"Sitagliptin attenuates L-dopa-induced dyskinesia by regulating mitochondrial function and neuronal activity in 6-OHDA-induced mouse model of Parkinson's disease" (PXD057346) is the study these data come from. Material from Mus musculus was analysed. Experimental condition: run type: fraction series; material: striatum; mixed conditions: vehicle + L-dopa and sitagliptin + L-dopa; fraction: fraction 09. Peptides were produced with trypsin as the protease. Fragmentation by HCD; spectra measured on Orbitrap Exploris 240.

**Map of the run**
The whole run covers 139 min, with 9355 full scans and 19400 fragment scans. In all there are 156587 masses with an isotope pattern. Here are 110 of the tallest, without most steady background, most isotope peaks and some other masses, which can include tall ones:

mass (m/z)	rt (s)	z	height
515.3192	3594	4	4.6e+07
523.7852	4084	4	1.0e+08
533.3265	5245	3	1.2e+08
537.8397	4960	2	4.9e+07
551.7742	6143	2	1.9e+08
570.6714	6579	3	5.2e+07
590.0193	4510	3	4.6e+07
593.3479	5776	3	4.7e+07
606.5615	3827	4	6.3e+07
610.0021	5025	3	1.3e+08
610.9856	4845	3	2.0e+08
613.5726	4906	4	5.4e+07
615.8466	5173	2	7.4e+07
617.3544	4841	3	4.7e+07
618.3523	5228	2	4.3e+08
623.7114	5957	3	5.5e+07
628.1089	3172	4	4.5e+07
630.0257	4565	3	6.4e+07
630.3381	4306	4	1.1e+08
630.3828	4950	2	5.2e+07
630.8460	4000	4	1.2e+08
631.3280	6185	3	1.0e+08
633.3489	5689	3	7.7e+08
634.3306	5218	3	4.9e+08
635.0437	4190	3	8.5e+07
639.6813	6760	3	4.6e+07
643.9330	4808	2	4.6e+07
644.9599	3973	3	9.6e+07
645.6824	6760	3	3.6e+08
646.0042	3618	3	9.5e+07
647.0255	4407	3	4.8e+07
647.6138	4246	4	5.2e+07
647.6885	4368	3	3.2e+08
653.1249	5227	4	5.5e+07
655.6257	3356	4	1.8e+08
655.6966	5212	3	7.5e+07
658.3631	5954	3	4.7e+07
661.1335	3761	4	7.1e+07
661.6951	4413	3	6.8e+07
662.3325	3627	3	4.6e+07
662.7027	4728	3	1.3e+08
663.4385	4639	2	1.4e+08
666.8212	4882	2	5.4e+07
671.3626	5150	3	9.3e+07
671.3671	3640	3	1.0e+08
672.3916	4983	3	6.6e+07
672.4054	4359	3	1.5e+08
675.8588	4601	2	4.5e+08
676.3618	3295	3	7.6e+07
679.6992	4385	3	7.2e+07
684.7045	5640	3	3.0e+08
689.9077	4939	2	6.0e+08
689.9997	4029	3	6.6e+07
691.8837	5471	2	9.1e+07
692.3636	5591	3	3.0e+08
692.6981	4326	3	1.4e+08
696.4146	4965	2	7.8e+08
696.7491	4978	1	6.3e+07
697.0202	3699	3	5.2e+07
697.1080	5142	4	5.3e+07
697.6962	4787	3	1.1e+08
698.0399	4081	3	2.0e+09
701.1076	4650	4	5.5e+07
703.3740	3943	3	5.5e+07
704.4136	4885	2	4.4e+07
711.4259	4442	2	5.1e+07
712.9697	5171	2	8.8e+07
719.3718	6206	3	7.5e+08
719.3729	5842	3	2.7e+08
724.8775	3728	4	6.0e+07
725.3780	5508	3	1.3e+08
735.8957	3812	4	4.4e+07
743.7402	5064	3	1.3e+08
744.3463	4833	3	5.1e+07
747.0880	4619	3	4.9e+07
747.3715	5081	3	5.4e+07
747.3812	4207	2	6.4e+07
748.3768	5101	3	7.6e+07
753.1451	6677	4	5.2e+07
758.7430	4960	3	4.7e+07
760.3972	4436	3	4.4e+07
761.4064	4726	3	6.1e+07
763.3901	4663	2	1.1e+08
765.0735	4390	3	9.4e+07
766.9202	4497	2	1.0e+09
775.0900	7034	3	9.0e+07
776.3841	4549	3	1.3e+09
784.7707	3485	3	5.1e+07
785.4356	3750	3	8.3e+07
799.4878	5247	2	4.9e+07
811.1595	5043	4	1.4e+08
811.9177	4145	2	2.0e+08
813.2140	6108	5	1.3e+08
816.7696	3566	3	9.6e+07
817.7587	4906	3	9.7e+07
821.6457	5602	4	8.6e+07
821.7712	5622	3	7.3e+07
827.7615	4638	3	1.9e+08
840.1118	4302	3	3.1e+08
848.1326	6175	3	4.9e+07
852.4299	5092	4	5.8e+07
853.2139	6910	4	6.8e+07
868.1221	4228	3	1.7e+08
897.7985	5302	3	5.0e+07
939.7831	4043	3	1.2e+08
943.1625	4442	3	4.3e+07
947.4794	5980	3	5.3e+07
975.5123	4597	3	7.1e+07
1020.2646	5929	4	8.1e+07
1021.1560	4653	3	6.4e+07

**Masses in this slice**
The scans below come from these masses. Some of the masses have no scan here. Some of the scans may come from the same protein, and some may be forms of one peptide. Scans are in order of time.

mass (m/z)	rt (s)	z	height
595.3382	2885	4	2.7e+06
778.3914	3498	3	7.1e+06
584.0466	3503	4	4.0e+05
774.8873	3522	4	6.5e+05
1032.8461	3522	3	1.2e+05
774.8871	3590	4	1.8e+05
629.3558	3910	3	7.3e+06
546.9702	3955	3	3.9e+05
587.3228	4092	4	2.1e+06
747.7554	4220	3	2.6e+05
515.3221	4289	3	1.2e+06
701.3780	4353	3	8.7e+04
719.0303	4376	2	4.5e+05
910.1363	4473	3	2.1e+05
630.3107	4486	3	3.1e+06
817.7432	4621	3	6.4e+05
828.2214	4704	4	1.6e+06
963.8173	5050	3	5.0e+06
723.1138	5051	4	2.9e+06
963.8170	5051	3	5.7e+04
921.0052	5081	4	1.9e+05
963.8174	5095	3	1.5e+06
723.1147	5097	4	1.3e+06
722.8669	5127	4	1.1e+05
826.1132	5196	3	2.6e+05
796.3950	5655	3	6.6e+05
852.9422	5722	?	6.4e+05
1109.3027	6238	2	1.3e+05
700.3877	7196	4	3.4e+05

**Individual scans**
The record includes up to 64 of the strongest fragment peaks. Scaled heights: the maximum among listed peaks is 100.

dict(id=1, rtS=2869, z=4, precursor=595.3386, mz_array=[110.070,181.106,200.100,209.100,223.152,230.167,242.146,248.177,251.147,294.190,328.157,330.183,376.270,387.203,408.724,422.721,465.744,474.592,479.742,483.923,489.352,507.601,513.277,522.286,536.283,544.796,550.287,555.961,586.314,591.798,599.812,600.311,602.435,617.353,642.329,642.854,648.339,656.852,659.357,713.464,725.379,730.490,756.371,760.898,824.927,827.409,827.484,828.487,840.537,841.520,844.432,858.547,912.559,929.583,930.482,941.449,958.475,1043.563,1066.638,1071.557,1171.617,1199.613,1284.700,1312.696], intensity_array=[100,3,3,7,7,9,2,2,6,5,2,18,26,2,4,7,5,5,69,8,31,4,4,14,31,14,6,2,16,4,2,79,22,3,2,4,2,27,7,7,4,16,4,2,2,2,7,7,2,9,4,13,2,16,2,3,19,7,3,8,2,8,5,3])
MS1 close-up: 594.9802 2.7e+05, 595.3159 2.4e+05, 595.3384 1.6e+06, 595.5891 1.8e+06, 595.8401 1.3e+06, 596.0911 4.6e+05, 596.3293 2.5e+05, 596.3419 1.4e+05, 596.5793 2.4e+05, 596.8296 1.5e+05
Top candidate: [TMT6plex]-RASDGGANIQLHAQQLLK[TMT6plex]
How sure: firm
Source protein: Serine/threonine-protein kinase SIK3 (Sik3, Q6P4S6)
Peaks accounted for:
Imm-H 110.07
int HA-CO 181.11
int AQ 200.10
int HA 209.10
int LH-CO 223.15
cleaved tag 230.17
int IQ 242.15
int LH 251.15
int AQQ 328.16
b4(2+) 330.18
y1 376.27
b6(2+) 387.20
b7(2+) 422.72
b8(2+) 479.74
b12(3+) 483.92
y2 489.35
b13(3+) 507.60
b9(2+) 536.28
b14(3+) 550.29
b10-NH3(2+) 591.80
b10(2+) 600.31
y3 602.44
b4-NH3 642.33
b11-NH3(2+) 648.34
b11(2+) 656.85
b4 659.36
y4-NH3 713.46
b12(2+) 725.38
y4 730.49
b6-NH3 756.37
b13(2+) 760.90
b14(2+) 824.93
b7-NH3 827.41
y5-NH3 841.52
b7 844.43
y5 858.55
y6-NH3 912.56
y6 929.58
a8 930.48
b8-NH3 941.45
b8 958.48
a9 1043.56
y7 1066.64
b9 1071.56
a10 1171.62
b10 1199.61
a11 1284.70
b11 1312.70

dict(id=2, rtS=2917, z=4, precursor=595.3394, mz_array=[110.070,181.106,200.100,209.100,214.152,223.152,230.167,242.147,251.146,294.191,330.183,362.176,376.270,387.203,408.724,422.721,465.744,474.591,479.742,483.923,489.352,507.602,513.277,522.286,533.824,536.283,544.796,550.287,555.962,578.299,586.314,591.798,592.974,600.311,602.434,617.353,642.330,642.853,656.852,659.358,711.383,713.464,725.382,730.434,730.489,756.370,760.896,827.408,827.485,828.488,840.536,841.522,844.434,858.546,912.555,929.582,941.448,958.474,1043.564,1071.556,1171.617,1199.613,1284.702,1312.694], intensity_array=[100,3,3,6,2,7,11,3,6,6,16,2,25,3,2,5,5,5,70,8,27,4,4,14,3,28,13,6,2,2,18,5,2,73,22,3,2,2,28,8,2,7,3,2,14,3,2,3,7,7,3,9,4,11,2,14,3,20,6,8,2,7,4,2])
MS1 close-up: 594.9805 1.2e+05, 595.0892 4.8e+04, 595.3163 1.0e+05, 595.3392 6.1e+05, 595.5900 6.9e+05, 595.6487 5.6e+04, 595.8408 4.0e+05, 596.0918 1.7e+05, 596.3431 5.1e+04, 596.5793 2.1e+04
The same precursor as scan 1. The peaks in common include scan 1's b13(3+), b14(3+), y1, y2, y3, y4, y5 and y6.
Top candidate: [TMT6plex]-RASDGGANIQLHAQQLLK[TMT6plex]
How sure: firm
Source protein: Serine/threonine-protein kinase SIK3 (Sik3, Q6P4S6)
Peaks accounted for:
Imm-H 110.07
int HA-CO 181.11
int AQ 200.10
int HA 209.10
int IQ-CO 214.15
int LH-CO 223.15
cleaved tag 230.17
int IQ 242.15
int LH 251.15
b4(2+) 330.18
y1 376.27
b6(2+) 387.20
b7(2+) 422.72
b8(2+) 479.74
b12(3+) 483.92
y2 489.35
b13(3+) 507.60
y7(2+) 533.82
b9(2+) 536.28
b14(3+) 550.29
b10-NH3(2+) 591.80
b15(3+) 592.97
b10(2+) 600.31
y3 602.43
b4-NH3 642.33
b11(2+) 656.85
b4 659.36
y4-NH3 713.46
b12(2+) 725.38
y4 730.49
b6-NH3 756.37
b13(2+) 760.90
b7-NH3 827.41
y5-NH3 841.52
b7 844.43
y5 858.55
y6-NH3 912.56
y6 929.58
b8-NH3 941.45
b8 958.47
a9 1043.56
b9 1071.56
a10 1171.62
b10 1199.61
a11 1284.70
b11 1312.69

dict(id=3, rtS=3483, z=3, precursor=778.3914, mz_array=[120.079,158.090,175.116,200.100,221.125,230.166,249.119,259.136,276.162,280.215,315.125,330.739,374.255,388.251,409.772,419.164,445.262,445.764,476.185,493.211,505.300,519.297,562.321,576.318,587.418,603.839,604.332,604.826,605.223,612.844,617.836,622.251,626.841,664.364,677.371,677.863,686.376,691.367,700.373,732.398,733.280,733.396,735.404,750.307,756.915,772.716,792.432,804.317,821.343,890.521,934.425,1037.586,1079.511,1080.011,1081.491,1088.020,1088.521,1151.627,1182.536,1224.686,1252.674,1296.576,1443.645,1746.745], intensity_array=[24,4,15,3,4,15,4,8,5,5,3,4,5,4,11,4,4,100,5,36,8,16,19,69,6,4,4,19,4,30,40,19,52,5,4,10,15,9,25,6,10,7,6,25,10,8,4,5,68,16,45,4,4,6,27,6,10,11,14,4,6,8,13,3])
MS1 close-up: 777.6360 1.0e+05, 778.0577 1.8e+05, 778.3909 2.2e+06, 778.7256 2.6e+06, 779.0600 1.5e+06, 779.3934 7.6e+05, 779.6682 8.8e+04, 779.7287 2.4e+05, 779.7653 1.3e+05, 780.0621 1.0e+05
Top candidate: [TMT6plex]-K[TMT6plex]TSDFNTFLAQEGC[Carbamidomethyl]TR
How sure: firm
Source protein: Cysteine and histidine-rich domain-containing protein 1 (Chordc1, Q9D1P4)
Peaks accounted for:
Imm-F 120.08
y1-NH3 158.09
y1 175.12
int AQ 200.10
int TF-CO 221.13
cleaved tag 230.17
int TF 249.12
y2-NH3 259.14
y2 276.16
int QEG 315.13
b3(2+) 388.25
y3-NH3 419.16
b4(2+) 445.76
y4-NH3 476.19
y4 493.21
b5(2+) 519.30
b6(2+) 576.32
b1 587.42
y5-NH3 605.22
b7-H2O(2+) 617.84
y5 622.25
b7(2+) 626.84
b8-H2O(2+) 691.37
b8(2+) 700.37
y6-NH3 733.28
y6 750.31
b9(2+) 756.92
precursor-NH3(3+) 772.72
b10(2+) 792.43
y7-NH3 804.32
y7 821.34
b4 890.52
y8 934.43
b5 1037.59
y9 1081.49
b6 1151.63
y10 1182.54
a7 1224.69
b7 1252.67
y11 1296.58
y12 1443.65
y15 1746.75

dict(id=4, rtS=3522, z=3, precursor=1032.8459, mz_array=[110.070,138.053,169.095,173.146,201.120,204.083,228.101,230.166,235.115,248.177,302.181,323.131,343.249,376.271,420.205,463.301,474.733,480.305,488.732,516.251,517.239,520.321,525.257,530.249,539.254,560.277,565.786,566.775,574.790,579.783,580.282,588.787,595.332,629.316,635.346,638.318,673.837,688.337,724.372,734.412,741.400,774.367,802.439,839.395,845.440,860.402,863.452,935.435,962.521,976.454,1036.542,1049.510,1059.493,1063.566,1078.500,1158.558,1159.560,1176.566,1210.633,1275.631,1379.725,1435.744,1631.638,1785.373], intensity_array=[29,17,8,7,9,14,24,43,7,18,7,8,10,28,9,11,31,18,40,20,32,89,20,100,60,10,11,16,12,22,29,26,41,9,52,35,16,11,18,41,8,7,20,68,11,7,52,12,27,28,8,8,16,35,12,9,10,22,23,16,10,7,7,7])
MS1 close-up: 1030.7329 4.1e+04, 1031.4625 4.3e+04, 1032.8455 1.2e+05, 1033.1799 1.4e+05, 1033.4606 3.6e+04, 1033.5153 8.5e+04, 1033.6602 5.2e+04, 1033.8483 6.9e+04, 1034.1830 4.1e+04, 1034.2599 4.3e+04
Top candidate: [TMT6plex]-LHDEDHTVVASNNGPAFTVEVDGSK[TMT6plex]
How sure: firm
Source protein: Propionyl-CoA carboxylase alpha chain, mitochondrial (Pcca, Q91ZA3)
Peaks accounted for:
Imm-H 110.07
int PA 169.10
int TV 201.12
cleaved tag 230.17
b1 343.25
y1 376.27
b5(2+) 420.21
y2 463.30
b2 480.31
b6(2+) 488.73
y3 520.32
b7-H2O(2+) 530.25
b7(2+) 539.25
b8-H2O(2+) 579.78
b8-H2O(2+) 13C 580.28
b8(2+) 588.79
b3 595.33
b9-H2O(2+) 629.32
y4 635.35
b9(2+) 638.32
b10(2+) 673.84
b4 724.37
y5 734.41
b12(2+) 774.37
b5 839.40
y6-H2O 845.44
y6 863.45
b16-NH3(2+) 935.44
y7 962.52
b6 976.45
b7-H2O 1059.49
y8 1063.57
b8-H2O 1158.56
b8-H2O 13C 1159.56
b8 1176.57
y9 1210.63
b9 1275.63
y12 1435.74

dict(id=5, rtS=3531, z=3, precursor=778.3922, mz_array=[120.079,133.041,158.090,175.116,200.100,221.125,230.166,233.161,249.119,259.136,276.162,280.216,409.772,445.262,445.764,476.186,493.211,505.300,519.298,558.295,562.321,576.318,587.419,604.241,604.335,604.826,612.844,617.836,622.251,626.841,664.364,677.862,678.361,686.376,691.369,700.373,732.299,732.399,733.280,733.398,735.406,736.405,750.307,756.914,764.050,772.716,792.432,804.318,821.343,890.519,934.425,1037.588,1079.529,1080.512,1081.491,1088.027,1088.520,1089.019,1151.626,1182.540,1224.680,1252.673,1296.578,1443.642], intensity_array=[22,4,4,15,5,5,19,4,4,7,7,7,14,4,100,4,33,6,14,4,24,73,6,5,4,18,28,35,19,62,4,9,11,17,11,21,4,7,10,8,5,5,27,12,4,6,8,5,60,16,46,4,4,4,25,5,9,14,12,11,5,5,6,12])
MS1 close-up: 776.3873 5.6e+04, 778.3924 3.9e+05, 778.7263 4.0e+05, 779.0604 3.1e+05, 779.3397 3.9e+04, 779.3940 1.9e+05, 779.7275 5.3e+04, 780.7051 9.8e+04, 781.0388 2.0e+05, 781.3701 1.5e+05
Same precursor as scan 3. The peaks in common include scan 3's y5, y6, y7, y8, y9, y10, y11 and y12.
Top candidate: [TMT6plex]-K[TMT6plex]TSDFNTFLAQEGC[Carbamidomethyl]TR
How sure: firm
Source protein: Cysteine and histidine-rich domain-containing protein 1 (Chordc1, Q9D1P4)
Peaks accounted for:
Imm-F 120.08
Imm-C(cam) 133.04
y1-NH3 158.09
y1 175.12
int AQ 200.10
int TF-CO 221.13
cleaved tag 230.17
int TF 249.12
y2-NH3 259.14
y2 276.16
b4(2+) 445.76
y4-NH3 476.19
y4 493.21
b5(2+) 519.30
b6(2+) 576.32
b1 587.42
y5-H2O 604.24
b7-H2O(2+) 617.84
y5 622.25
b7(2+) 626.84
b8-H2O(2+) 691.37
b8(2+) 700.37
y6-H2O 732.30
y6-NH3 733.28
y6 750.31
b9(2+) 756.91
precursor-NH3(3+) 772.72
b10(2+) 792.43
y7-NH3 804.32
y7 821.34
b4 890.52
y8 934.43
b5 1037.59
y9 1081.49
b6 1151.63
y10 1182.54
a7 1224.68
b7 1252.67
y11 1296.58
y12 1443.64

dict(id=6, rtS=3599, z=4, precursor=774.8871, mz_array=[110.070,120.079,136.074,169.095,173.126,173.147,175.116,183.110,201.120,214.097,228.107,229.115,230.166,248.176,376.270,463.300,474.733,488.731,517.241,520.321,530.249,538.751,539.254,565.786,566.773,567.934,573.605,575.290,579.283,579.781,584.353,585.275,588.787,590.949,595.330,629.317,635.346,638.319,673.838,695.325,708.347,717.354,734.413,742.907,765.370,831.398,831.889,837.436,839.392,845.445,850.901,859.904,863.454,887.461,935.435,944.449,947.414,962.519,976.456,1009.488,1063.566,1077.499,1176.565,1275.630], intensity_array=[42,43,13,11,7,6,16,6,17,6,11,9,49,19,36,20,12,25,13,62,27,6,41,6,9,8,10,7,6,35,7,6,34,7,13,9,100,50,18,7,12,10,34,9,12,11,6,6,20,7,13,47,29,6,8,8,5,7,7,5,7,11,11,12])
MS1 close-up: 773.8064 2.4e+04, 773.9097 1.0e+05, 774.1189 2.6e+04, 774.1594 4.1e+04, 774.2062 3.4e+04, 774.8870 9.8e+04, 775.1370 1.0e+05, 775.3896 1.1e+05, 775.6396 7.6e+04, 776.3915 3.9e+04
Same neutral mass as scan 4, in a different charge state. The peaks in common include that scan's y1, y2, y3, y4, y5, y6, y7 and y8.
Top candidate: [TMT6plex]-LHDEDHTVVASNNGPAFTVEVDGSK[TMT6plex]
How sure: firm
Source protein: Propionyl-CoA carboxylase alpha chain, mitochondrial (Pcca, Q91ZA3)
Peaks accounted for:
Imm-H 110.07
Imm-F 120.08
int PA 169.10
int TV-CO 173.13
int TV-H2O 183.11
int TV 201.12
int VE 229.12
cleaved tag 230.17
y1 376.27
y2 463.30
b6(2+) 488.73
y3 520.32
b7-H2O(2+) 530.25
b7(2+) 539.25
b14(3+) 573.61
b8-H2O(2+) 579.78
b8(2+) 588.79
b3 595.33
b9-H2O(2+) 629.32
y4 635.35
b9(2+) 638.32
b10(2+) 673.84
b11-H2O(2+) 708.35
b11(2+) 717.35
y5 734.41
b12-H2O(2+) 765.37
b13(2+) 831.40
b5 839.39
y6-H2O 845.45
b14-H2O(2+) 850.90
b14(2+) 859.90
y6 863.45
b16-NH3(2+) 935.44
y7 962.52
b6 976.46
y8 1063.57
b7 1077.50
b8 1176.57
b9 1275.63

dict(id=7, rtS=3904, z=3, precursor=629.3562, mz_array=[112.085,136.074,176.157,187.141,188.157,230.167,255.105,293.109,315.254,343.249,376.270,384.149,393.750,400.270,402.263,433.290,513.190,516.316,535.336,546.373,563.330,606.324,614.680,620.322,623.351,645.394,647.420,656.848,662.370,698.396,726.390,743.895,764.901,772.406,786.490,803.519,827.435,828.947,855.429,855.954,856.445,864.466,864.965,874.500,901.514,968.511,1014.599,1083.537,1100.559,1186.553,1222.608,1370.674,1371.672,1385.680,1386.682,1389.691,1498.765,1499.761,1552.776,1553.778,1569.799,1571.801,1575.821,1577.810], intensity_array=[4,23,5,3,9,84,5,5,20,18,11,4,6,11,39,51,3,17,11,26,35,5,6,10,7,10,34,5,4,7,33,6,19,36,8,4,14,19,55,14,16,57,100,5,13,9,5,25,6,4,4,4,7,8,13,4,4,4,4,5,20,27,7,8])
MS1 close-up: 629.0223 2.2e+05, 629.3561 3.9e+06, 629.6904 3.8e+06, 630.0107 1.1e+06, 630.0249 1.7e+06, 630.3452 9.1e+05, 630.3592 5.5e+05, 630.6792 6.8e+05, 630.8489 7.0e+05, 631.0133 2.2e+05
Top candidate: [TMT6plex]-IGYYEIDRTIGK[TMT6plex]
How sure: firm
Source protein: Serine/threonine-protein kinase SIK3 (Sik3, Q6P4S6)
Peaks accounted for:
Imm-R-NH3 112.09
Imm-Y 136.07
cleaved tag 230.17
int YE 293.11
a1 315.25
b1 343.25
y1 376.27
int GYY 384.15
y5-NH3(2+) 393.75
b2 400.27
y5(2+) 402.26
y2 433.29
int GYYE 513.19
y7(2+) 516.32
a3 535.34
y3 546.37
b3 563.33
b8(2+) 620.32
precursor-H2O(3+) 623.35
y4 647.42
y9(2+) 662.37
a4 698.40
b4 726.39
y10(2+) 743.90
y11(2+) 772.41
y5-NH3 786.49
y5 803.52
a5 827.44
b5 855.43
y6-NH3 901.51
b6 968.51
y7-NH3 1014.60
b7 1083.54
b8-NH3 1222.61

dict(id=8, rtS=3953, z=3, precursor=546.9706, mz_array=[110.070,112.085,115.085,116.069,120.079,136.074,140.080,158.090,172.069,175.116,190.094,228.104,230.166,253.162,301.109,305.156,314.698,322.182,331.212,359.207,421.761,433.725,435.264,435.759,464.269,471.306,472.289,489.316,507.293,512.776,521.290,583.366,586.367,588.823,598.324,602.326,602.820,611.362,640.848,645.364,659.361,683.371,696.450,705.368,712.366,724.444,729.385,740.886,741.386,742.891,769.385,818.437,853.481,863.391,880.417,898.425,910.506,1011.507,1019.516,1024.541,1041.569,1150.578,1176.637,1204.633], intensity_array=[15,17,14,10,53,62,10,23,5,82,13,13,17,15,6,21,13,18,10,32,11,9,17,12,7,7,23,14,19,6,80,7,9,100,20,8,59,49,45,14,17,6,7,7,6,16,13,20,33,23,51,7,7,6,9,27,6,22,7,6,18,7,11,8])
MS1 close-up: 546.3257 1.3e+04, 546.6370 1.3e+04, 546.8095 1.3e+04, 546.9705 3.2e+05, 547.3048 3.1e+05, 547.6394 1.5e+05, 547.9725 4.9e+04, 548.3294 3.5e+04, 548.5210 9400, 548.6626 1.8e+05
Top candidate: [TMT6plex]-ELRLEGNYLFR
How sure: firm
Source protein: Leucine-rich repeat-containing protein 20 (Lrrc20, Q8CI70)
Peaks accounted for:
Imm-R-NH3 112.09
Imm-F 120.08
Imm-Y 136.07
y1-NH3 158.09
int GN 172.07
y1 175.12
cleaved tag 230.17
int EGN 301.11
y2-NH3 305.16
b3(2+) 314.70
y2 322.18
a1 331.21
b1 359.21
y3 435.26
b5(2+) 435.76
b6(2+) 464.27
b2 472.29
b7-NH3(2+) 512.78
b7(2+) 521.29
y4 598.32
b8(2+) 602.82
b3-NH3 611.36
y10(2+) 640.85
b9(2+) 659.36
y5 712.37
b4-NH3 724.44
y6 769.39
b5-NH3 853.48
y7-H2O 880.42
y7 898.43
b6-NH3 910.51
y8 1011.51
b7-NH3 1024.54
b7 1041.57
y9-NH3 1150.58
a8 1176.64
b8 1204.63

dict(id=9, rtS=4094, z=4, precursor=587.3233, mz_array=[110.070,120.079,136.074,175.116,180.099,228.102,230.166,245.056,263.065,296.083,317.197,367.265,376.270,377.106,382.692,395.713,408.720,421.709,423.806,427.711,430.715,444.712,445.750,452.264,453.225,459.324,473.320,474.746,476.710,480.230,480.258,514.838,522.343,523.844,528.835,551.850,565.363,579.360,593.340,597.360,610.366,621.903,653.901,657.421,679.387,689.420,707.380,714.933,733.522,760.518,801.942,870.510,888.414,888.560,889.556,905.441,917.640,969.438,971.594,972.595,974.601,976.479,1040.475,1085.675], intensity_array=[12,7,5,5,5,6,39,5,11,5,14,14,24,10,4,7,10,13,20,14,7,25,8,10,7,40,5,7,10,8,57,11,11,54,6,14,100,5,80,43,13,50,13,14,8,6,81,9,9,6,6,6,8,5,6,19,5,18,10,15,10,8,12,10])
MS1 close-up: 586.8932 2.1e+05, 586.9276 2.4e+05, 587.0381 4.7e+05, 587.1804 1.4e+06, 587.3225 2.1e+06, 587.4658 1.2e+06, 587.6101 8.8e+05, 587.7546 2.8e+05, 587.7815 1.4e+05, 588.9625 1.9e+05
Top candidate: [TMT6plex]-SYLNM[Oxidation]DAIM[Oxidation]EAIK[TMT6plex]K[TMT6plex]
How sure: firm
Source protein: Propionyl-CoA carboxylase alpha chain, mitochondrial (Pcca, Q91ZA3)
Peaks accounted for:
Imm-Y 136.07
cleaved tag 230.17
int M[Oxidation]D 263.07
b1 317.20
y2(2+) 367.27
y1 376.27
int NM[Oxidation]D 377.11
y3(2+) 423.81
a2 452.26
y4(2+) 459.32
b2 480.26
y5-H2O(2+) 514.84
y5(2+) 523.84
y6-CH4SO(2+) 565.36
b3 593.34
y6(2+) 597.36
y7-CH4SO(2+) 621.90
y7(2+) 653.90
y8-CH4SO(2+) 657.42
a4 679.39
y8(2+) 689.42
b4 707.38
y2 733.52
b6-CH4SO 905.44
y4 917.64
b6 969.44
b7-CH4SO 976.48
b7 1040.48

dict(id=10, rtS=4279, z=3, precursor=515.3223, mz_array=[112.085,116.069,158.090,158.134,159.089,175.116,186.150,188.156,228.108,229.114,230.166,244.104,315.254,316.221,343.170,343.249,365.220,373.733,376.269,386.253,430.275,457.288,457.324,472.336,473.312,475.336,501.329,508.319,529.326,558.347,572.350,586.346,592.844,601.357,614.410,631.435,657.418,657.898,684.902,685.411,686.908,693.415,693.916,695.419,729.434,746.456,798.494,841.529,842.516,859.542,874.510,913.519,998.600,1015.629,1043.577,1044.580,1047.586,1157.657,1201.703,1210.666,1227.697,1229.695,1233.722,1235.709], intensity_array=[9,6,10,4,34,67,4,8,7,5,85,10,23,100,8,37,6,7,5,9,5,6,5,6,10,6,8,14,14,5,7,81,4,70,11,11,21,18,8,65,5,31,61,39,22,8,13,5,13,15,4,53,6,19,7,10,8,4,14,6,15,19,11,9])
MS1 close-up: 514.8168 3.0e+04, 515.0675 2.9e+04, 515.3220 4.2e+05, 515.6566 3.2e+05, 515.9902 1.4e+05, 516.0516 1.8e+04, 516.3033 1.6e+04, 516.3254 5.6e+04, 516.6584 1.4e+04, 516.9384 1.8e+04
Top candidate: [TMT6plex]-LWGVIDVK[TMT6plex]R
How sure: firm
Source protein: Cysteine and histidine-rich domain-containing protein 1 (Chordc1, Q9D1P4)
Peaks accounted for:
Imm-R-NH3 112.09
y1-NH3 158.09
Imm-W 159.09
y1 175.12
int ID 229.11
cleaved tag 230.17
int WG 244.10
a1 315.25
y3(2+) 316.22
int WGV 343.17
b1 343.25
y4-NH3(2+) 365.22
y4(2+) 373.73
y5(2+) 430.28
int VK[TMT6plex] 457.32
a2 501.33
y7(2+) 508.32
b2 529.33
a3 558.35
int DVK[TMT6plex] 572.35
b3 586.35
y8-NH3(2+) 592.84
y8(2+) 601.36
y3-NH3 614.41
y3 631.44
a4 657.42
b4 685.41
y4-NH3 729.43
y4 746.46
b5 798.49
y5-H2O 841.53
y5-NH3 842.52
y5 859.54
b6 913.52
y7-NH3 998.60
y7 1015.63
y8 1201.70

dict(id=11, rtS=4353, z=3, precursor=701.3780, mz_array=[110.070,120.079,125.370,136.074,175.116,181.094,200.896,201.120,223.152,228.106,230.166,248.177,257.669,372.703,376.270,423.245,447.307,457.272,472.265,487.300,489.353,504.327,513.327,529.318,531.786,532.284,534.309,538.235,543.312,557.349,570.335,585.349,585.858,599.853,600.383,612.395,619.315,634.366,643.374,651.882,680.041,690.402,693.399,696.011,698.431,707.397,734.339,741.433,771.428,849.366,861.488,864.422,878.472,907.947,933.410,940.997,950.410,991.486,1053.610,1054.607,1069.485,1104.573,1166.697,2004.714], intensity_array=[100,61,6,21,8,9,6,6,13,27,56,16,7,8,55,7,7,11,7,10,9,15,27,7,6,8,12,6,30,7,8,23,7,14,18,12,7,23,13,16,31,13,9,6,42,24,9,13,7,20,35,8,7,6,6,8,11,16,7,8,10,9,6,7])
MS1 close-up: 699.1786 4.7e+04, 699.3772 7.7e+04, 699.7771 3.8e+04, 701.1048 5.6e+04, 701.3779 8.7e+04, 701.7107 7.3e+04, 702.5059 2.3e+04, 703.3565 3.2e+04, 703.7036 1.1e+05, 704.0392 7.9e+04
Top candidate: [TMT6plex]-QNILYHLGEDWQK[TMT6plex]
How sure: firm
Source protein: Centromere/kinetochore protein zw10 homolog (Zw10, O54692)
Peaks accounted for:
Imm-H 110.07
Imm-Y 136.07
cleaved tag 230.17
y1 376.27
b2 472.27
y2-NH3 487.30
y2 504.33
a3 557.35
b3 585.35
y3 690.40
b4 698.43
b5 861.49
y6 991.49
y7 1104.57

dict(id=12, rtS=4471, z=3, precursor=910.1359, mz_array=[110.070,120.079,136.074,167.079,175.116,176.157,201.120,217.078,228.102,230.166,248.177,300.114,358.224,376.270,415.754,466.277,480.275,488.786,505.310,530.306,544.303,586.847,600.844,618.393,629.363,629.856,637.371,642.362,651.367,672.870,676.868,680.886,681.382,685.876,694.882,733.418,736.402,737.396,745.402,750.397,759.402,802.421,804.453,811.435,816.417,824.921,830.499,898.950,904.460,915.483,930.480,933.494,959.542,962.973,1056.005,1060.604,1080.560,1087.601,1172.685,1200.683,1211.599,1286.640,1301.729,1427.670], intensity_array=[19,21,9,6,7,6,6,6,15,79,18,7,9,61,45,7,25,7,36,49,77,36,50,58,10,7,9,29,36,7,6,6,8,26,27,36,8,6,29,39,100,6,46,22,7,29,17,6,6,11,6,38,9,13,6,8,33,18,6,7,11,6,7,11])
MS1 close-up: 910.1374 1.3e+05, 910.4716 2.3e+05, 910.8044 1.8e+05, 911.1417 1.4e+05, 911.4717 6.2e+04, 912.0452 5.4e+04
Top candidate: [TMT6plex]-QK[TMT6plex]DEQLTSEMFEADLEK[TMT6plex]
How sure: firm
Source protein: G kinase-anchoring protein 1 (Gkap1, Q9JMB0)
Peaks accounted for:
Imm-F 120.08
int SE 217.08
cleaved tag 230.17
b1 358.22
y1 376.27
b3(2+) 415.75
b4(2+) 480.28
y2 505.31
b5(2+) 544.30
b6(2+) 600.84
y3 618.39
b7-H2O(2+) 642.36
b7(2+) 651.37
b8-H2O(2+) 685.88
b8(2+) 694.88
y4 733.42
b9-H2O(2+) 750.40
b9(2+) 759.40
y5 804.45
b10(2+) 824.92
b3 830.50
precursor-NH3(3+) 904.46
y6-H2O 915.48
y6 933.49
b4 959.54
b12(2+) 962.97
b14(2+) 1056.01
y7 1080.56
b5 1087.60
a6 1172.69
b6 1200.68
y8 1211.60
b7 1301.73
y10 1427.67

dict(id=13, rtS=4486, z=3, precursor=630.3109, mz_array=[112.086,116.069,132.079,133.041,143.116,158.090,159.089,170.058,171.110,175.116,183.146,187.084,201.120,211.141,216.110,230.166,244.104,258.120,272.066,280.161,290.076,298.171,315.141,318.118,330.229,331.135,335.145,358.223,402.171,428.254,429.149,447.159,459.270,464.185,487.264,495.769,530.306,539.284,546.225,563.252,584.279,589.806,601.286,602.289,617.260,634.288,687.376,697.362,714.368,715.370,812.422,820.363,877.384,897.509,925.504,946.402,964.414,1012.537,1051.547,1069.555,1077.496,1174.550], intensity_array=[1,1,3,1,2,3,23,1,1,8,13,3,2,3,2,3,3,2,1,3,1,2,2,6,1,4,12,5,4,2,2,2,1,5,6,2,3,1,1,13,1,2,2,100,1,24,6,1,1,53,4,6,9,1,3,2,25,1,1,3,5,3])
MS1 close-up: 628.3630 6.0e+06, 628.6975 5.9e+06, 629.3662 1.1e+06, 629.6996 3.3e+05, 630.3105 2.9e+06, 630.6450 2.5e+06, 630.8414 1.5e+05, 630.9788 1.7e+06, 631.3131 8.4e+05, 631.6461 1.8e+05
Top candidate: [TMT6plex]-QEDIPISGWAVEC[Carbamidomethyl]R
How sure: firm
Source protein: Propionyl-CoA carboxylase alpha chain, mitochondrial (Pcca, Q91ZA3)
Peaks accounted for:
Imm-R-NH3 112.09
Imm-C(cam) 133.04
int AV-CO 143.12
y1-NH3 158.09
Imm-W 159.09
int AV 171.11
y1 175.12
int IP-CO 183.15
int IS 201.12
int IP 211.14
int GW-CO 216.11
cleaved tag 230.17
int GW 244.10
int WA 258.12
int EC[Carbamidomethyl]-H2O 272.07
int PIS-H2O 280.16
int EC[Carbamidomethyl] 290.08
int PIS 298.17
int GWA 315.14
y2-NH3 318.12
a1 330.23
int SGW 331.14
y2 335.15
b1 358.22
y6-NH3(2+) 402.17
y3-NH3 447.16
a2 459.27
y3 464.19
b2 487.26
y4-NH3 546.23
y4 563.25
b3-H2O 584.28
b3 602.29
y5-NH3 617.26
y5 634.29
a4 687.38
b4-H2O 697.36
b4 715.37
b5 812.42
y6 820.36
y7 877.38
a6 897.51
b6 925.50
y8-H2O 946.40
y8 964.41
b7 1012.54
b8-H2O 1051.55
b8 1069.56
y9 1077.50
y10 1174.55

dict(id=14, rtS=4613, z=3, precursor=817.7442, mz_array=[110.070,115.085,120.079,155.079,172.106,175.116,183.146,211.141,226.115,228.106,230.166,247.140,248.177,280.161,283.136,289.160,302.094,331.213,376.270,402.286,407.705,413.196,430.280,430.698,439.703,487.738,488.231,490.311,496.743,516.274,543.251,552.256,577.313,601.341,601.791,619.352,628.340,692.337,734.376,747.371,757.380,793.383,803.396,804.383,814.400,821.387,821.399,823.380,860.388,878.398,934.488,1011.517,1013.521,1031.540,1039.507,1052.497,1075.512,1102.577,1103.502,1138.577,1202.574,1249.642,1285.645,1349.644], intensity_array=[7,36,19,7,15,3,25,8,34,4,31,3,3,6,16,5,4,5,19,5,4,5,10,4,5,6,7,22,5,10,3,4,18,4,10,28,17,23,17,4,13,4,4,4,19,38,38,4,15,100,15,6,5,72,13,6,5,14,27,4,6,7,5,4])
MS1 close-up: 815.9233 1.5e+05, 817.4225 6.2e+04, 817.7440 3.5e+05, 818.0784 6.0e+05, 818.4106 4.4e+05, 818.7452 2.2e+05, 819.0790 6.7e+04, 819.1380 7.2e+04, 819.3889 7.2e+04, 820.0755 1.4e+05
Top candidate: [TMT6plex]-TVM[Oxidation]DEGPQVFAPLSDENK[TMT6plex]
How sure: firm
Source protein: Centromere/kinetochore protein zw10 homolog (Zw10, O54692)
Peaks accounted for:
Imm-F 120.08
int GP 155.08
int PL-CO 183.15
int PL 211.14
int PQ 226.12
cleaved tag 230.17
int VF 247.14
int GPQ 283.14
int DEG 302.09
b1 331.21
y1 376.27
a2 402.29
int PLSD 413.20
b2 430.28
y2 490.31
y7(2+) 516.27
b3 577.31
y3-H2O 601.34
y3 619.35
b4-CH4SO 628.34
b4 692.34
y4 734.38
b5-CH4SO 757.38
y5-H2O 803.40
y5-NH3 804.38
b6-CH4SO 814.40
b6-H2O 860.39
b6 878.40
y6 934.49
y7-H2O 1013.52
y7 1031.54
b8-CH4SO 1039.51
y17-NH3(2+) 1052.50
a8 1075.51
y8 1102.58
b8 1103.50
b9-CH4SO 1138.58
b9 1202.57
y9 1249.64
b10-CH4SO 1285.65
b10 1349.64

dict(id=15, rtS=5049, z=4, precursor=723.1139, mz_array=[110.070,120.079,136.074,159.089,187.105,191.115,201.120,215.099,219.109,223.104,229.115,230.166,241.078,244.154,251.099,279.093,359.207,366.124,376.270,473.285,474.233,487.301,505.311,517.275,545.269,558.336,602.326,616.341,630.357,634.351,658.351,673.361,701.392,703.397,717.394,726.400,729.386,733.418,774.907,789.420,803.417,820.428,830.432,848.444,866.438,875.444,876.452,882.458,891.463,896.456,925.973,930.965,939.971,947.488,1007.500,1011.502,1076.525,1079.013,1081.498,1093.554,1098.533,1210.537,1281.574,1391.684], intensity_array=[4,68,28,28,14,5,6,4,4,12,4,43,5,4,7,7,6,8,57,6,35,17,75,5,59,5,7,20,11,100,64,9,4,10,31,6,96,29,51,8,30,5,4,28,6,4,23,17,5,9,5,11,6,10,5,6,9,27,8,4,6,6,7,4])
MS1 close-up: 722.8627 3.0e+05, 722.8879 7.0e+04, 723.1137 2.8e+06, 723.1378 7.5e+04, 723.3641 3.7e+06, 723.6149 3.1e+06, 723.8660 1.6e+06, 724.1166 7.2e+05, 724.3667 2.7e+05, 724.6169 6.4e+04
Top candidate: [TMT6plex]-EDAIAFAEK[TMT6plex]N[Deamidated]GWSYDVEEK[TMT6plex]
How sure: firm
Source protein: NADH dehydrogenase [ubiquinone] iron-sulfur protein 4, mitochondrial (Ndufs4, Q9CXZ1)
Peaks accounted for:
Imm-F 120.08
Imm-Y 136.07
Imm-W 159.09
int DV-CO 187.11
int AF-CO 191.12
int VE-CO 201.12
int DV 215.10
int AF 219.11
int SY-CO 223.10
int VE 229.12
cleaved tag 230.17
y2-H2O(2+) 244.15
int SY 251.10
int YD 279.09
b1 359.21
int SYD 366.12
y1 376.27
int K[TMT6plex]N[Deamidated] 473.29
b2 474.23
y2-H2O 487.30
y2 505.31
a3 517.28
b3 545.27
int AEK[TMT6plex] 558.34
int EK[TMT6plex]N[Deamidated] 602.33
y3-H2O 616.34
a4 630.36
y3 634.35
b4 658.35
int AEK[TMT6plex]N[Deamidated] 673.36
a5 701.39
b9(2+) 717.39
b5 729.39
y4 733.42
b10(2+) 774.91
b11(2+) 803.42
y5-H2O 830.43
y5 848.44
b6 876.45
b12(2+) 896.46
b13-H2O(2+) 930.97
b13(2+) 939.97
b7 947.49
y13(2+) 1007.50
y6 1011.50
b8 1076.53
b15(2+) 1079.01
y7-NH3 1081.50
y7 1098.53

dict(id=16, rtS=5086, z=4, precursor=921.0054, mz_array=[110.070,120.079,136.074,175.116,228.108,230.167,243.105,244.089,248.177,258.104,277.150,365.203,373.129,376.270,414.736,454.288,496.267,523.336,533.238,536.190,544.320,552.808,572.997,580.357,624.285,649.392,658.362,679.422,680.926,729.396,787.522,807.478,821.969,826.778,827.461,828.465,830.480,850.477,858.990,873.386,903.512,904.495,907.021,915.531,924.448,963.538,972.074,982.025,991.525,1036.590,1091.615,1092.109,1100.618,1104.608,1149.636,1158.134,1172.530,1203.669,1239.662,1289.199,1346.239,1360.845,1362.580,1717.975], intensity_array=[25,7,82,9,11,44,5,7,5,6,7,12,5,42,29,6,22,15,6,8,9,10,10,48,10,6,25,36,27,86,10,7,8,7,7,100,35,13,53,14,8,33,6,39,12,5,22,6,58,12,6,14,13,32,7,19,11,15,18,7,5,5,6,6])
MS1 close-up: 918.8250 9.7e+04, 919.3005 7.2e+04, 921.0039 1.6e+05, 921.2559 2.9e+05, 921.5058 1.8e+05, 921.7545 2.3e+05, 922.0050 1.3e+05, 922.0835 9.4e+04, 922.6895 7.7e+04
Top candidate: [TMT6plex]-GSVAGGAVYLVYDQELLGPSDK[TMT6plex]SEAALRK[TMT6plex]
How sure: firm
Source protein: MICOS complex subunit MIC13 (Micos13, Q8R404)
Peaks accounted for:
Imm-Y 136.07
cleaved tag 230.17
int DQ 244.09
int QE 258.10
int YL 277.15
int DQE 373.13
y1 376.27
y8(3+) 454.29
int YDQE 536.19
b4 544.32
y12(3+) 573.00
b6 658.36
y8(2+) 680.93
b7 729.40
y5 787.52
y11-NH3(2+) 821.97
y18(3+) 826.78
b8 828.47
y11(2+) 830.48
y12-NH3(2+) 850.48
y12(2+) 858.99
y13-NH3(2+) 907.02
y13(2+) 915.53
y14(2+) 972.07
b9 991.53
y15(2+) 1036.59
y16-H2O(2+) 1091.62
y16-NH3(2+) 1092.11
y16(2+) 1100.62
b10 1104.61
y17(2+) 1158.13
b11 1203.67
y18(2+) 1239.66
y19(2+) 1289.20
y8 1360.85

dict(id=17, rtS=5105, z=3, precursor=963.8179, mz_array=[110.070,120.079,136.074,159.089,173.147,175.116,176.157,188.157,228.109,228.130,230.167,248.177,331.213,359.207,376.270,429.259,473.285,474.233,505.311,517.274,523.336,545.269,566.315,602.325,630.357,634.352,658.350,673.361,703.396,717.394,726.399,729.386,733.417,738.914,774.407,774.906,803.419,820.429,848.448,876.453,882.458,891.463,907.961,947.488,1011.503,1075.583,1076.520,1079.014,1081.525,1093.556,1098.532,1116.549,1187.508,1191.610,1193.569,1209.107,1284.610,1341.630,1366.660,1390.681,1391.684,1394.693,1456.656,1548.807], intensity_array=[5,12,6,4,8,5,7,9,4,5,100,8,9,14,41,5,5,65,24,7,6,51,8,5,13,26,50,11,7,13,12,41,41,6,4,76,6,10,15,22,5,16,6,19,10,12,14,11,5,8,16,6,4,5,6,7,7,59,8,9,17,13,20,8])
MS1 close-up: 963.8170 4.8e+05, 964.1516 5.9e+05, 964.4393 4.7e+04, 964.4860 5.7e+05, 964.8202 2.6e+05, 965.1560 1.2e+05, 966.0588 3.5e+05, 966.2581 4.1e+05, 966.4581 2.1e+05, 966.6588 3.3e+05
The same neutral mass as scan 15, in a different charge state. Shared peaks include that scan's b15(2+), y1, y2, y3, y4, y5, y6 and y7.
Top candidate: [TMT6plex]-EDAIAFAEK[TMT6plex]N[Deamidated]GWSYDVEEK[TMT6plex]
How sure: firm
Source protein: NADH dehydrogenase [ubiquinone] iron-sulfur protein 4, mitochondrial (Ndufs4, Q9CXZ1)
Peaks accounted for:
Imm-F 120.08
Imm-Y 136.07
Imm-W 159.09
cleaved tag 230.17
a1 331.21
b1 359.21
y1 376.27
int K[TMT6plex]N[Deamidated] 473.29
b2 474.23
y2 505.31
a3 517.27
b3 545.27
int EK[TMT6plex]N[Deamidated] 602.33
a4 630.36
y3 634.35
b4 658.35
int AEK[TMT6plex]N[Deamidated] 673.36
b9(2+) 717.39
b5 729.39
y4 733.42
b10(2+) 774.91
b11(2+) 803.42
y5 848.45
b6 876.45
b7 947.49
y6 1011.50
b8 1076.52
b15(2+) 1079.01
y7 1098.53
y15(2+) 1116.55
y8 1284.61
y9 1341.63
y10 1456.66
b10 1548.81

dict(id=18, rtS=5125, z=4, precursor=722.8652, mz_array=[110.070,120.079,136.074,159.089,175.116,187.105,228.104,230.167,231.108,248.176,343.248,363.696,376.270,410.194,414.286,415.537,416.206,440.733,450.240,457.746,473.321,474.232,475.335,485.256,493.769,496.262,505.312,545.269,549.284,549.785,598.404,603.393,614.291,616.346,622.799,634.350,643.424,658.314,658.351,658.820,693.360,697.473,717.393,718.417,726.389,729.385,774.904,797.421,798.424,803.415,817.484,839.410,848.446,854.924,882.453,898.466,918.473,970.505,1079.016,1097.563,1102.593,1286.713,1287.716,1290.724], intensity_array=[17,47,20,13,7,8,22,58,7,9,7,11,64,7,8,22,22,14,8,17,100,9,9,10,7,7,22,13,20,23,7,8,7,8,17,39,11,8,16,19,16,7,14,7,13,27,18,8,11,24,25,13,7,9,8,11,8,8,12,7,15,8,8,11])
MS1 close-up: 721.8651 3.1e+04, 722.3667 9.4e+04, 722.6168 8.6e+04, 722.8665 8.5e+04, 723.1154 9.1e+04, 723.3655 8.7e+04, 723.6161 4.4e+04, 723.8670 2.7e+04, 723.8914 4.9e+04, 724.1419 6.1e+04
Relative to scan 15, the neutral mass is about 0.99 Da lighter. Recurring here: scan 15's b3, b4, b5, b9(2+), y1, y2, y3 and y5.
Top candidate: [TMT6plex]-EDAIAFAEK[TMT6plex]NGWSYDVEEK[TMT6plex]
How sure: good
Source protein: NADH dehydrogenase [ubiquinone] iron-sulfur protein 4, mitochondrial (Ndufs4, Q9CXZ1)
Peaks accounted for:
Imm-F 120.08
Imm-Y 136.07
Imm-W 159.09
cleaved tag 230.17
y1 376.27
b2 474.23
y2 505.31
b3 545.27
y3-H2O 616.35
y3 634.35
b4 658.35
b9(2+) 717.39
b5 729.39
y5 848.45

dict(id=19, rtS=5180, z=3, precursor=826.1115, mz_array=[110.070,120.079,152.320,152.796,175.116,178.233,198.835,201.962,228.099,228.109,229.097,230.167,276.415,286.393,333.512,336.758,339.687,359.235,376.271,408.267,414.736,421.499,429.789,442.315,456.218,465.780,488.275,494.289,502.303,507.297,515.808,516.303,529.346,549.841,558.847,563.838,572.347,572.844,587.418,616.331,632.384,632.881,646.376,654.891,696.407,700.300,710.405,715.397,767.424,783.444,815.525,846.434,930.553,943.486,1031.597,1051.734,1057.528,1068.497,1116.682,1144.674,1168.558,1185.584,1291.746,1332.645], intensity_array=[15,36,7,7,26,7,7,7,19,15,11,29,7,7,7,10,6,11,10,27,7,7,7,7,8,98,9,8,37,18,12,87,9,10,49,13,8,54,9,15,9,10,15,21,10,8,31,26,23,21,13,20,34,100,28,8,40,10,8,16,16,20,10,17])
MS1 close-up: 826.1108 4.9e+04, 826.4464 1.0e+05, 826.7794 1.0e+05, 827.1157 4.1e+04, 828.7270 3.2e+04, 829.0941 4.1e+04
Top candidate: [TMT6plex]-K[TMT6plex]IDDTIFQNPMVQEAIR
How sure: firm
Source protein: E3 ubiquitin-protein ligase XIAP (Xiap, Q60989)
Peaks accounted for:
Imm-F 120.08
y1 175.12
int PM 229.10
cleaved tag 230.17
y3 359.24
b3(2+) 408.27
int PMVQ 456.22
b4(2+) 465.78
y4 488.28
b5-H2O(2+) 507.30
b5(2+) 516.30
b6-H2O(2+) 563.84
b6(2+) 572.84
b1 587.42
y5 616.33
b7(2+) 646.38
b8(2+) 710.41
y6 715.40
b9(2+) 767.42
b3 815.53
y7 846.43
b4 930.55
y8 943.49
b5 1031.60
y9 1057.53
a6 1116.68
b6 1144.67
y10-NH3 1168.56
y10 1185.58
b7 1291.75
y11 1332.65

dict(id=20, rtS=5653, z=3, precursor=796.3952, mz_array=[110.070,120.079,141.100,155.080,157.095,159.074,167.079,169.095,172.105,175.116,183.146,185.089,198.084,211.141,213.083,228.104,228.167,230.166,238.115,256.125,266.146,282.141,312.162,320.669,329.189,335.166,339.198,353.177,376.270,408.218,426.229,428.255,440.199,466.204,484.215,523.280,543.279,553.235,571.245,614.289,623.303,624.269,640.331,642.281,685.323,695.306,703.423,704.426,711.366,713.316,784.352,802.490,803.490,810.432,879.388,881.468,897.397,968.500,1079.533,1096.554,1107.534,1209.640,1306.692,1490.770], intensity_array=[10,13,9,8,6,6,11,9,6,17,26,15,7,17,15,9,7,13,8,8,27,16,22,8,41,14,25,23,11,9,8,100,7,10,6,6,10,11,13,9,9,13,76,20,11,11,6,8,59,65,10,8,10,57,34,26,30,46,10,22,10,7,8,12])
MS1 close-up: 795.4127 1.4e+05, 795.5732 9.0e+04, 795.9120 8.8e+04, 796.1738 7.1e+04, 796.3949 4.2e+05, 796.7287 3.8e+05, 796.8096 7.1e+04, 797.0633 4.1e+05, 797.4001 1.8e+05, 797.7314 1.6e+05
Top candidate: [Acetyl]-AAPPASMSAAPSPLQSAVAPDVPGR
How sure: good
Source protein: Uridine-cytidine kinase-like 1 (Uckl1, Q91YL3)
Peaks accounted for:
int AP-CO 141.10
int PG 155.08
a2 157.10
int AS 159.07
b2-H2O 167.08
int AP 169.10
y1 175.12
int PL-CO 183.15
b2 185.09
int PL 211.14
int PD 213.08
int PAS-H2O 238.12
int PAS 256.13
int APP 266.15
b3 282.14
y3-NH3 312.16
y6(2+) 320.67
y3 329.19
int PLQ 339.20
int PPAS 353.18
int SPLQ 426.23
y4 428.26
int PPASM 484.22
int PSPLQ 523.28
y5 543.28
int PPASMS 571.25
y6-NH3 623.30
y6 640.33
y7 711.37
y8 810.43
b10-H2O 879.39
y9 881.47
b10 897.40
y10 968.50
y11-NH3 1079.53
y11 1096.55
y12 1209.64
y13 1306.69
y15 1490.77

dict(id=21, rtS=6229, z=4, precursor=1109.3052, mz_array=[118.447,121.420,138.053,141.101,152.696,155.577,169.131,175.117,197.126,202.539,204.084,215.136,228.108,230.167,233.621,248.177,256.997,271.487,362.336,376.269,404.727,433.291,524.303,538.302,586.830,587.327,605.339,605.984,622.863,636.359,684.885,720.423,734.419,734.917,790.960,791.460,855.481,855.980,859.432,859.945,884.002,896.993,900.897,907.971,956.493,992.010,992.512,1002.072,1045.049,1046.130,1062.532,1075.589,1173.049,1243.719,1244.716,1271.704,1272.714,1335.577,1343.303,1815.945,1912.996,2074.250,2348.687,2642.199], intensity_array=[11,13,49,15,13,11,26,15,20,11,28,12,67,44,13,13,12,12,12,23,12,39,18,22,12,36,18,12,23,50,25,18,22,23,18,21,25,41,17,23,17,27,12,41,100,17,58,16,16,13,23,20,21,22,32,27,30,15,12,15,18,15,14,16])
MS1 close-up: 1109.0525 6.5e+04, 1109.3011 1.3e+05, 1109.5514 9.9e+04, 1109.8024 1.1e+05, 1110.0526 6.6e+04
Top candidate: [TMT6plex]-LFDRNSLPVPVLETYN[Deamidated]SC[Carbamidomethyl]DAPPPLNNLSPYRDDGK[TMT6plex] at M+1
How sure: good
Source protein: Actin-binding protein WASF2 (Wasf2, Q8BH43)
Peaks accounted for:
cleaved tag 230.17
y1 376.27
y2 433.29
b7(2+) 538.30
b8(2+) 586.83
b3-H2O 587.33
b3 605.34
b9(2+) 636.36
b10(2+) 684.89
b11(2+) 734.42
b11(2+) 13C 734.92
b12(2+) 790.96
b12(2+) 13C 791.46
b13(2+) 855.48
b13(2+) 13C 855.98
y13(2+) 859.43
b14-H2O(2+) 896.99
y14(2+) 907.97
y15(2+) 956.49
y16(2+) 992.01
y16(2+) 13C 992.51
b16(2+) 1045.05
y7-NH3 1062.53
b7 1075.59
y19(2+) 1173.05
a9 1243.72
a9 13C 1244.72
b9 1271.70
b9 13C 1272.71

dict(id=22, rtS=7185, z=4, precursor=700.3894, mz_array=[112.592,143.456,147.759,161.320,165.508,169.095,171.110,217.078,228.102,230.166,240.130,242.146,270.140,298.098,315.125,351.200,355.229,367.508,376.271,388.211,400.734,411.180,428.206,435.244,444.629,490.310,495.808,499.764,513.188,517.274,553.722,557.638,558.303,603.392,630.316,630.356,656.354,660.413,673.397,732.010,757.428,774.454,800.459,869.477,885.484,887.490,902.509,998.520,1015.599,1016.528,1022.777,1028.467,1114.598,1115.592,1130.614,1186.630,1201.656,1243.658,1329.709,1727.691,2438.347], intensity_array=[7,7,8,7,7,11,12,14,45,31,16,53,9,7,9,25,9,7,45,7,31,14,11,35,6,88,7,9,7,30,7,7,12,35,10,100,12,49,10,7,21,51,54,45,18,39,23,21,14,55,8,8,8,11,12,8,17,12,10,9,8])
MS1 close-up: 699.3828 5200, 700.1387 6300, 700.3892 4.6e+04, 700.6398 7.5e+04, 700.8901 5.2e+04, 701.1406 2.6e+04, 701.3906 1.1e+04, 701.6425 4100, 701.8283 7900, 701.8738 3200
Top candidate: [TMT6plex]-ASELAVSEVAGLLQADLQNGLNK[TMT6plex]
How sure: firm
Source protein: Calcium-transporting ATPase type 2C member 1 (Atp2c1, Q80XR2)
Peaks accounted for:
int AV 171.11
int SE 217.08
cleaved tag 230.17
int LQ 242.15
int QAD 315.13
int LLQ 355.23
y1 376.27
int LQAD 428.21
y2 490.31
b3 517.27
y3 603.39
b4 630.36
y10-H2O(2+) 656.35
y4 660.41
y5-NH3 757.43
y5 774.45
b6 800.46
b7-H2O 869.48
y6-NH3 885.48
b7 887.49
y6 902.51
b8-H2O 998.52
y7 1015.60
b8 1016.53
b9 1115.59
y8 1130.61
b10 1186.63
y9 1201.66
b11 1243.66
y10 1329.71

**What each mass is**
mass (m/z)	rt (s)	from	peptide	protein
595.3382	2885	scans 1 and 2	[TMT6plex]-RASDGGANIQLHAQQLLK[TMT6plex]	Sik3
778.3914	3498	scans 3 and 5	[TMT6plex]-K[TMT6plex]TSDFNTFLAQEGC[Carbamidomethyl]TR	Chordc1
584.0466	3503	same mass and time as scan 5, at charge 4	[TMT6plex]-K[TMT6plex]TSDFNTFLAQEGC[Carbamidomethyl]TR	Chordc1
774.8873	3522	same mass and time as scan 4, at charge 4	[TMT6plex]-LHDEDHTVVASNNGPAFTVEVDGSK[TMT6plex]	Pcca
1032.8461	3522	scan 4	[TMT6plex]-LHDEDHTVVASNNGPAFTVEVDGSK[TMT6plex]	Pcca
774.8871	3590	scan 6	[TMT6plex]-LHDEDHTVVASNNGPAFTVEVDGSK[TMT6plex]	Pcca
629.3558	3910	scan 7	[TMT6plex]-IGYYEIDRTIGK[TMT6plex]	Sik3
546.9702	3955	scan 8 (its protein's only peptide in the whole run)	[TMT6plex]-ELRLEGNYLFR	Lrrc20 (rests on one peptide)
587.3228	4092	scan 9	[TMT6plex]-SYLNM[Oxidation]DAIM[Oxidation]EAIK[TMT6plex]K[TMT6plex]	Pcca
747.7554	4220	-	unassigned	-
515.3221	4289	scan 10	[TMT6plex]-LWGVIDVK[TMT6plex]R	Chordc1
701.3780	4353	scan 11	[TMT6plex]-QNILYHLGEDWQK[TMT6plex]	Zw10
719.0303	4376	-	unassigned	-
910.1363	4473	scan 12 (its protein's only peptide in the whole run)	[TMT6plex]-QK[TMT6plex]DEQLTSEMFEADLEK[TMT6plex]	Gkap1 (rests on one peptide)
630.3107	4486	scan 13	[TMT6plex]-QEDIPISGWAVEC[Carbamidomethyl]R	Pcca
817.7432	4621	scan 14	[TMT6plex]-TVM[Oxidation]DEGPQVFAPLSDENK[TMT6plex]	Zw10
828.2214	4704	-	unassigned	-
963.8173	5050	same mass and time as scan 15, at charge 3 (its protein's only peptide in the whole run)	[TMT6plex]-EDAIAFAEK[TMT6plex]N[Deamidated]GWSYDVEEK[TMT6plex]	Ndufs4 (rests on one peptide)
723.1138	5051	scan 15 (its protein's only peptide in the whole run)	[TMT6plex]-EDAIAFAEK[TMT6plex]N[Deamidated]GWSYDVEEK[TMT6plex]	Ndufs4 (rests on one peptide)
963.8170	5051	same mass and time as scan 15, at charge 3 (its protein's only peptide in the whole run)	[TMT6plex]-EDAIAFAEK[TMT6plex]N[Deamidated]GWSYDVEEK[TMT6plex]	Ndufs4 (rests on one peptide)
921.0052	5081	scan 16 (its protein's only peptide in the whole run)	[TMT6plex]-GSVAGGAVYLVYDQELLGPSDK[TMT6plex]SEAALRK[TMT6plex]	Micos13 (rests on one peptide)
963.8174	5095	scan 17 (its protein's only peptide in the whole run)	[TMT6plex]-EDAIAFAEK[TMT6plex]N[Deamidated]GWSYDVEEK[TMT6plex]	Ndufs4 (rests on one peptide)
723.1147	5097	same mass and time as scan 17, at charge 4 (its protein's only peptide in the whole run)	[TMT6plex]-EDAIAFAEK[TMT6plex]N[Deamidated]GWSYDVEEK[TMT6plex]	Ndufs4 (rests on one peptide)
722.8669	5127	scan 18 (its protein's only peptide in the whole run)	[TMT6plex]-EDAIAFAEK[TMT6plex]NGWSYDVEEK[TMT6plex]	Ndufs4 (rests on one peptide)
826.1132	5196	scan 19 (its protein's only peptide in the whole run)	[TMT6plex]-K[TMT6plex]IDDTIFQNPMVQEAIR	Xiap (rests on one peptide)
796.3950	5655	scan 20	[Acetyl]-AAPPASMSAAPSPLQSAVAPDVPGR	Uckl1
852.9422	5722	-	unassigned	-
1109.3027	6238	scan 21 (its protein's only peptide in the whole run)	[TMT6plex]-LFDRNSLPVPVLETYN[Deamidated]SC[Carbamidomethyl]DAPPPLNNLSPYRDDGK[TMT6plex] at M+1	Wasf2 (rests on one peptide)
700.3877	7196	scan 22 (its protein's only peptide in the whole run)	[TMT6plex]-ASELAVSEVAGLLQADLQNGLNK[TMT6plex]	Atp2c1 (rests on one peptide)

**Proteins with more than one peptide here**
- Scans 1, 2 and 7: 2 peptides of Serine/threonine-protein kinase SIK3 (Sik3, Q6P4S6). These scans cover residues 63-74 and 549-566 of its 1369 residues.
- Scans 3, 5 and 10: 2 peptides of Cysteine and histidine-rich domain-containing protein 1 (Chordc1, Q9D1P4). These scans cover residues 198-213 and 282-290 of its 331 residues.
- Scans 4, 6, 9 and 13: 3 peptides of Propionyl-CoA carboxylase alpha chain, mitochondrial (Pcca, Q91ZA3). These scans cover residues 116-129, 382-395 and 561-585 of its 724 residues.
- Scans 11 and 14: 2 peptides of Centromere/kinetochore protein zw10 homolog (Zw10, O54692). These scans cover residues 171-183 and 688-705 of its 779 residues.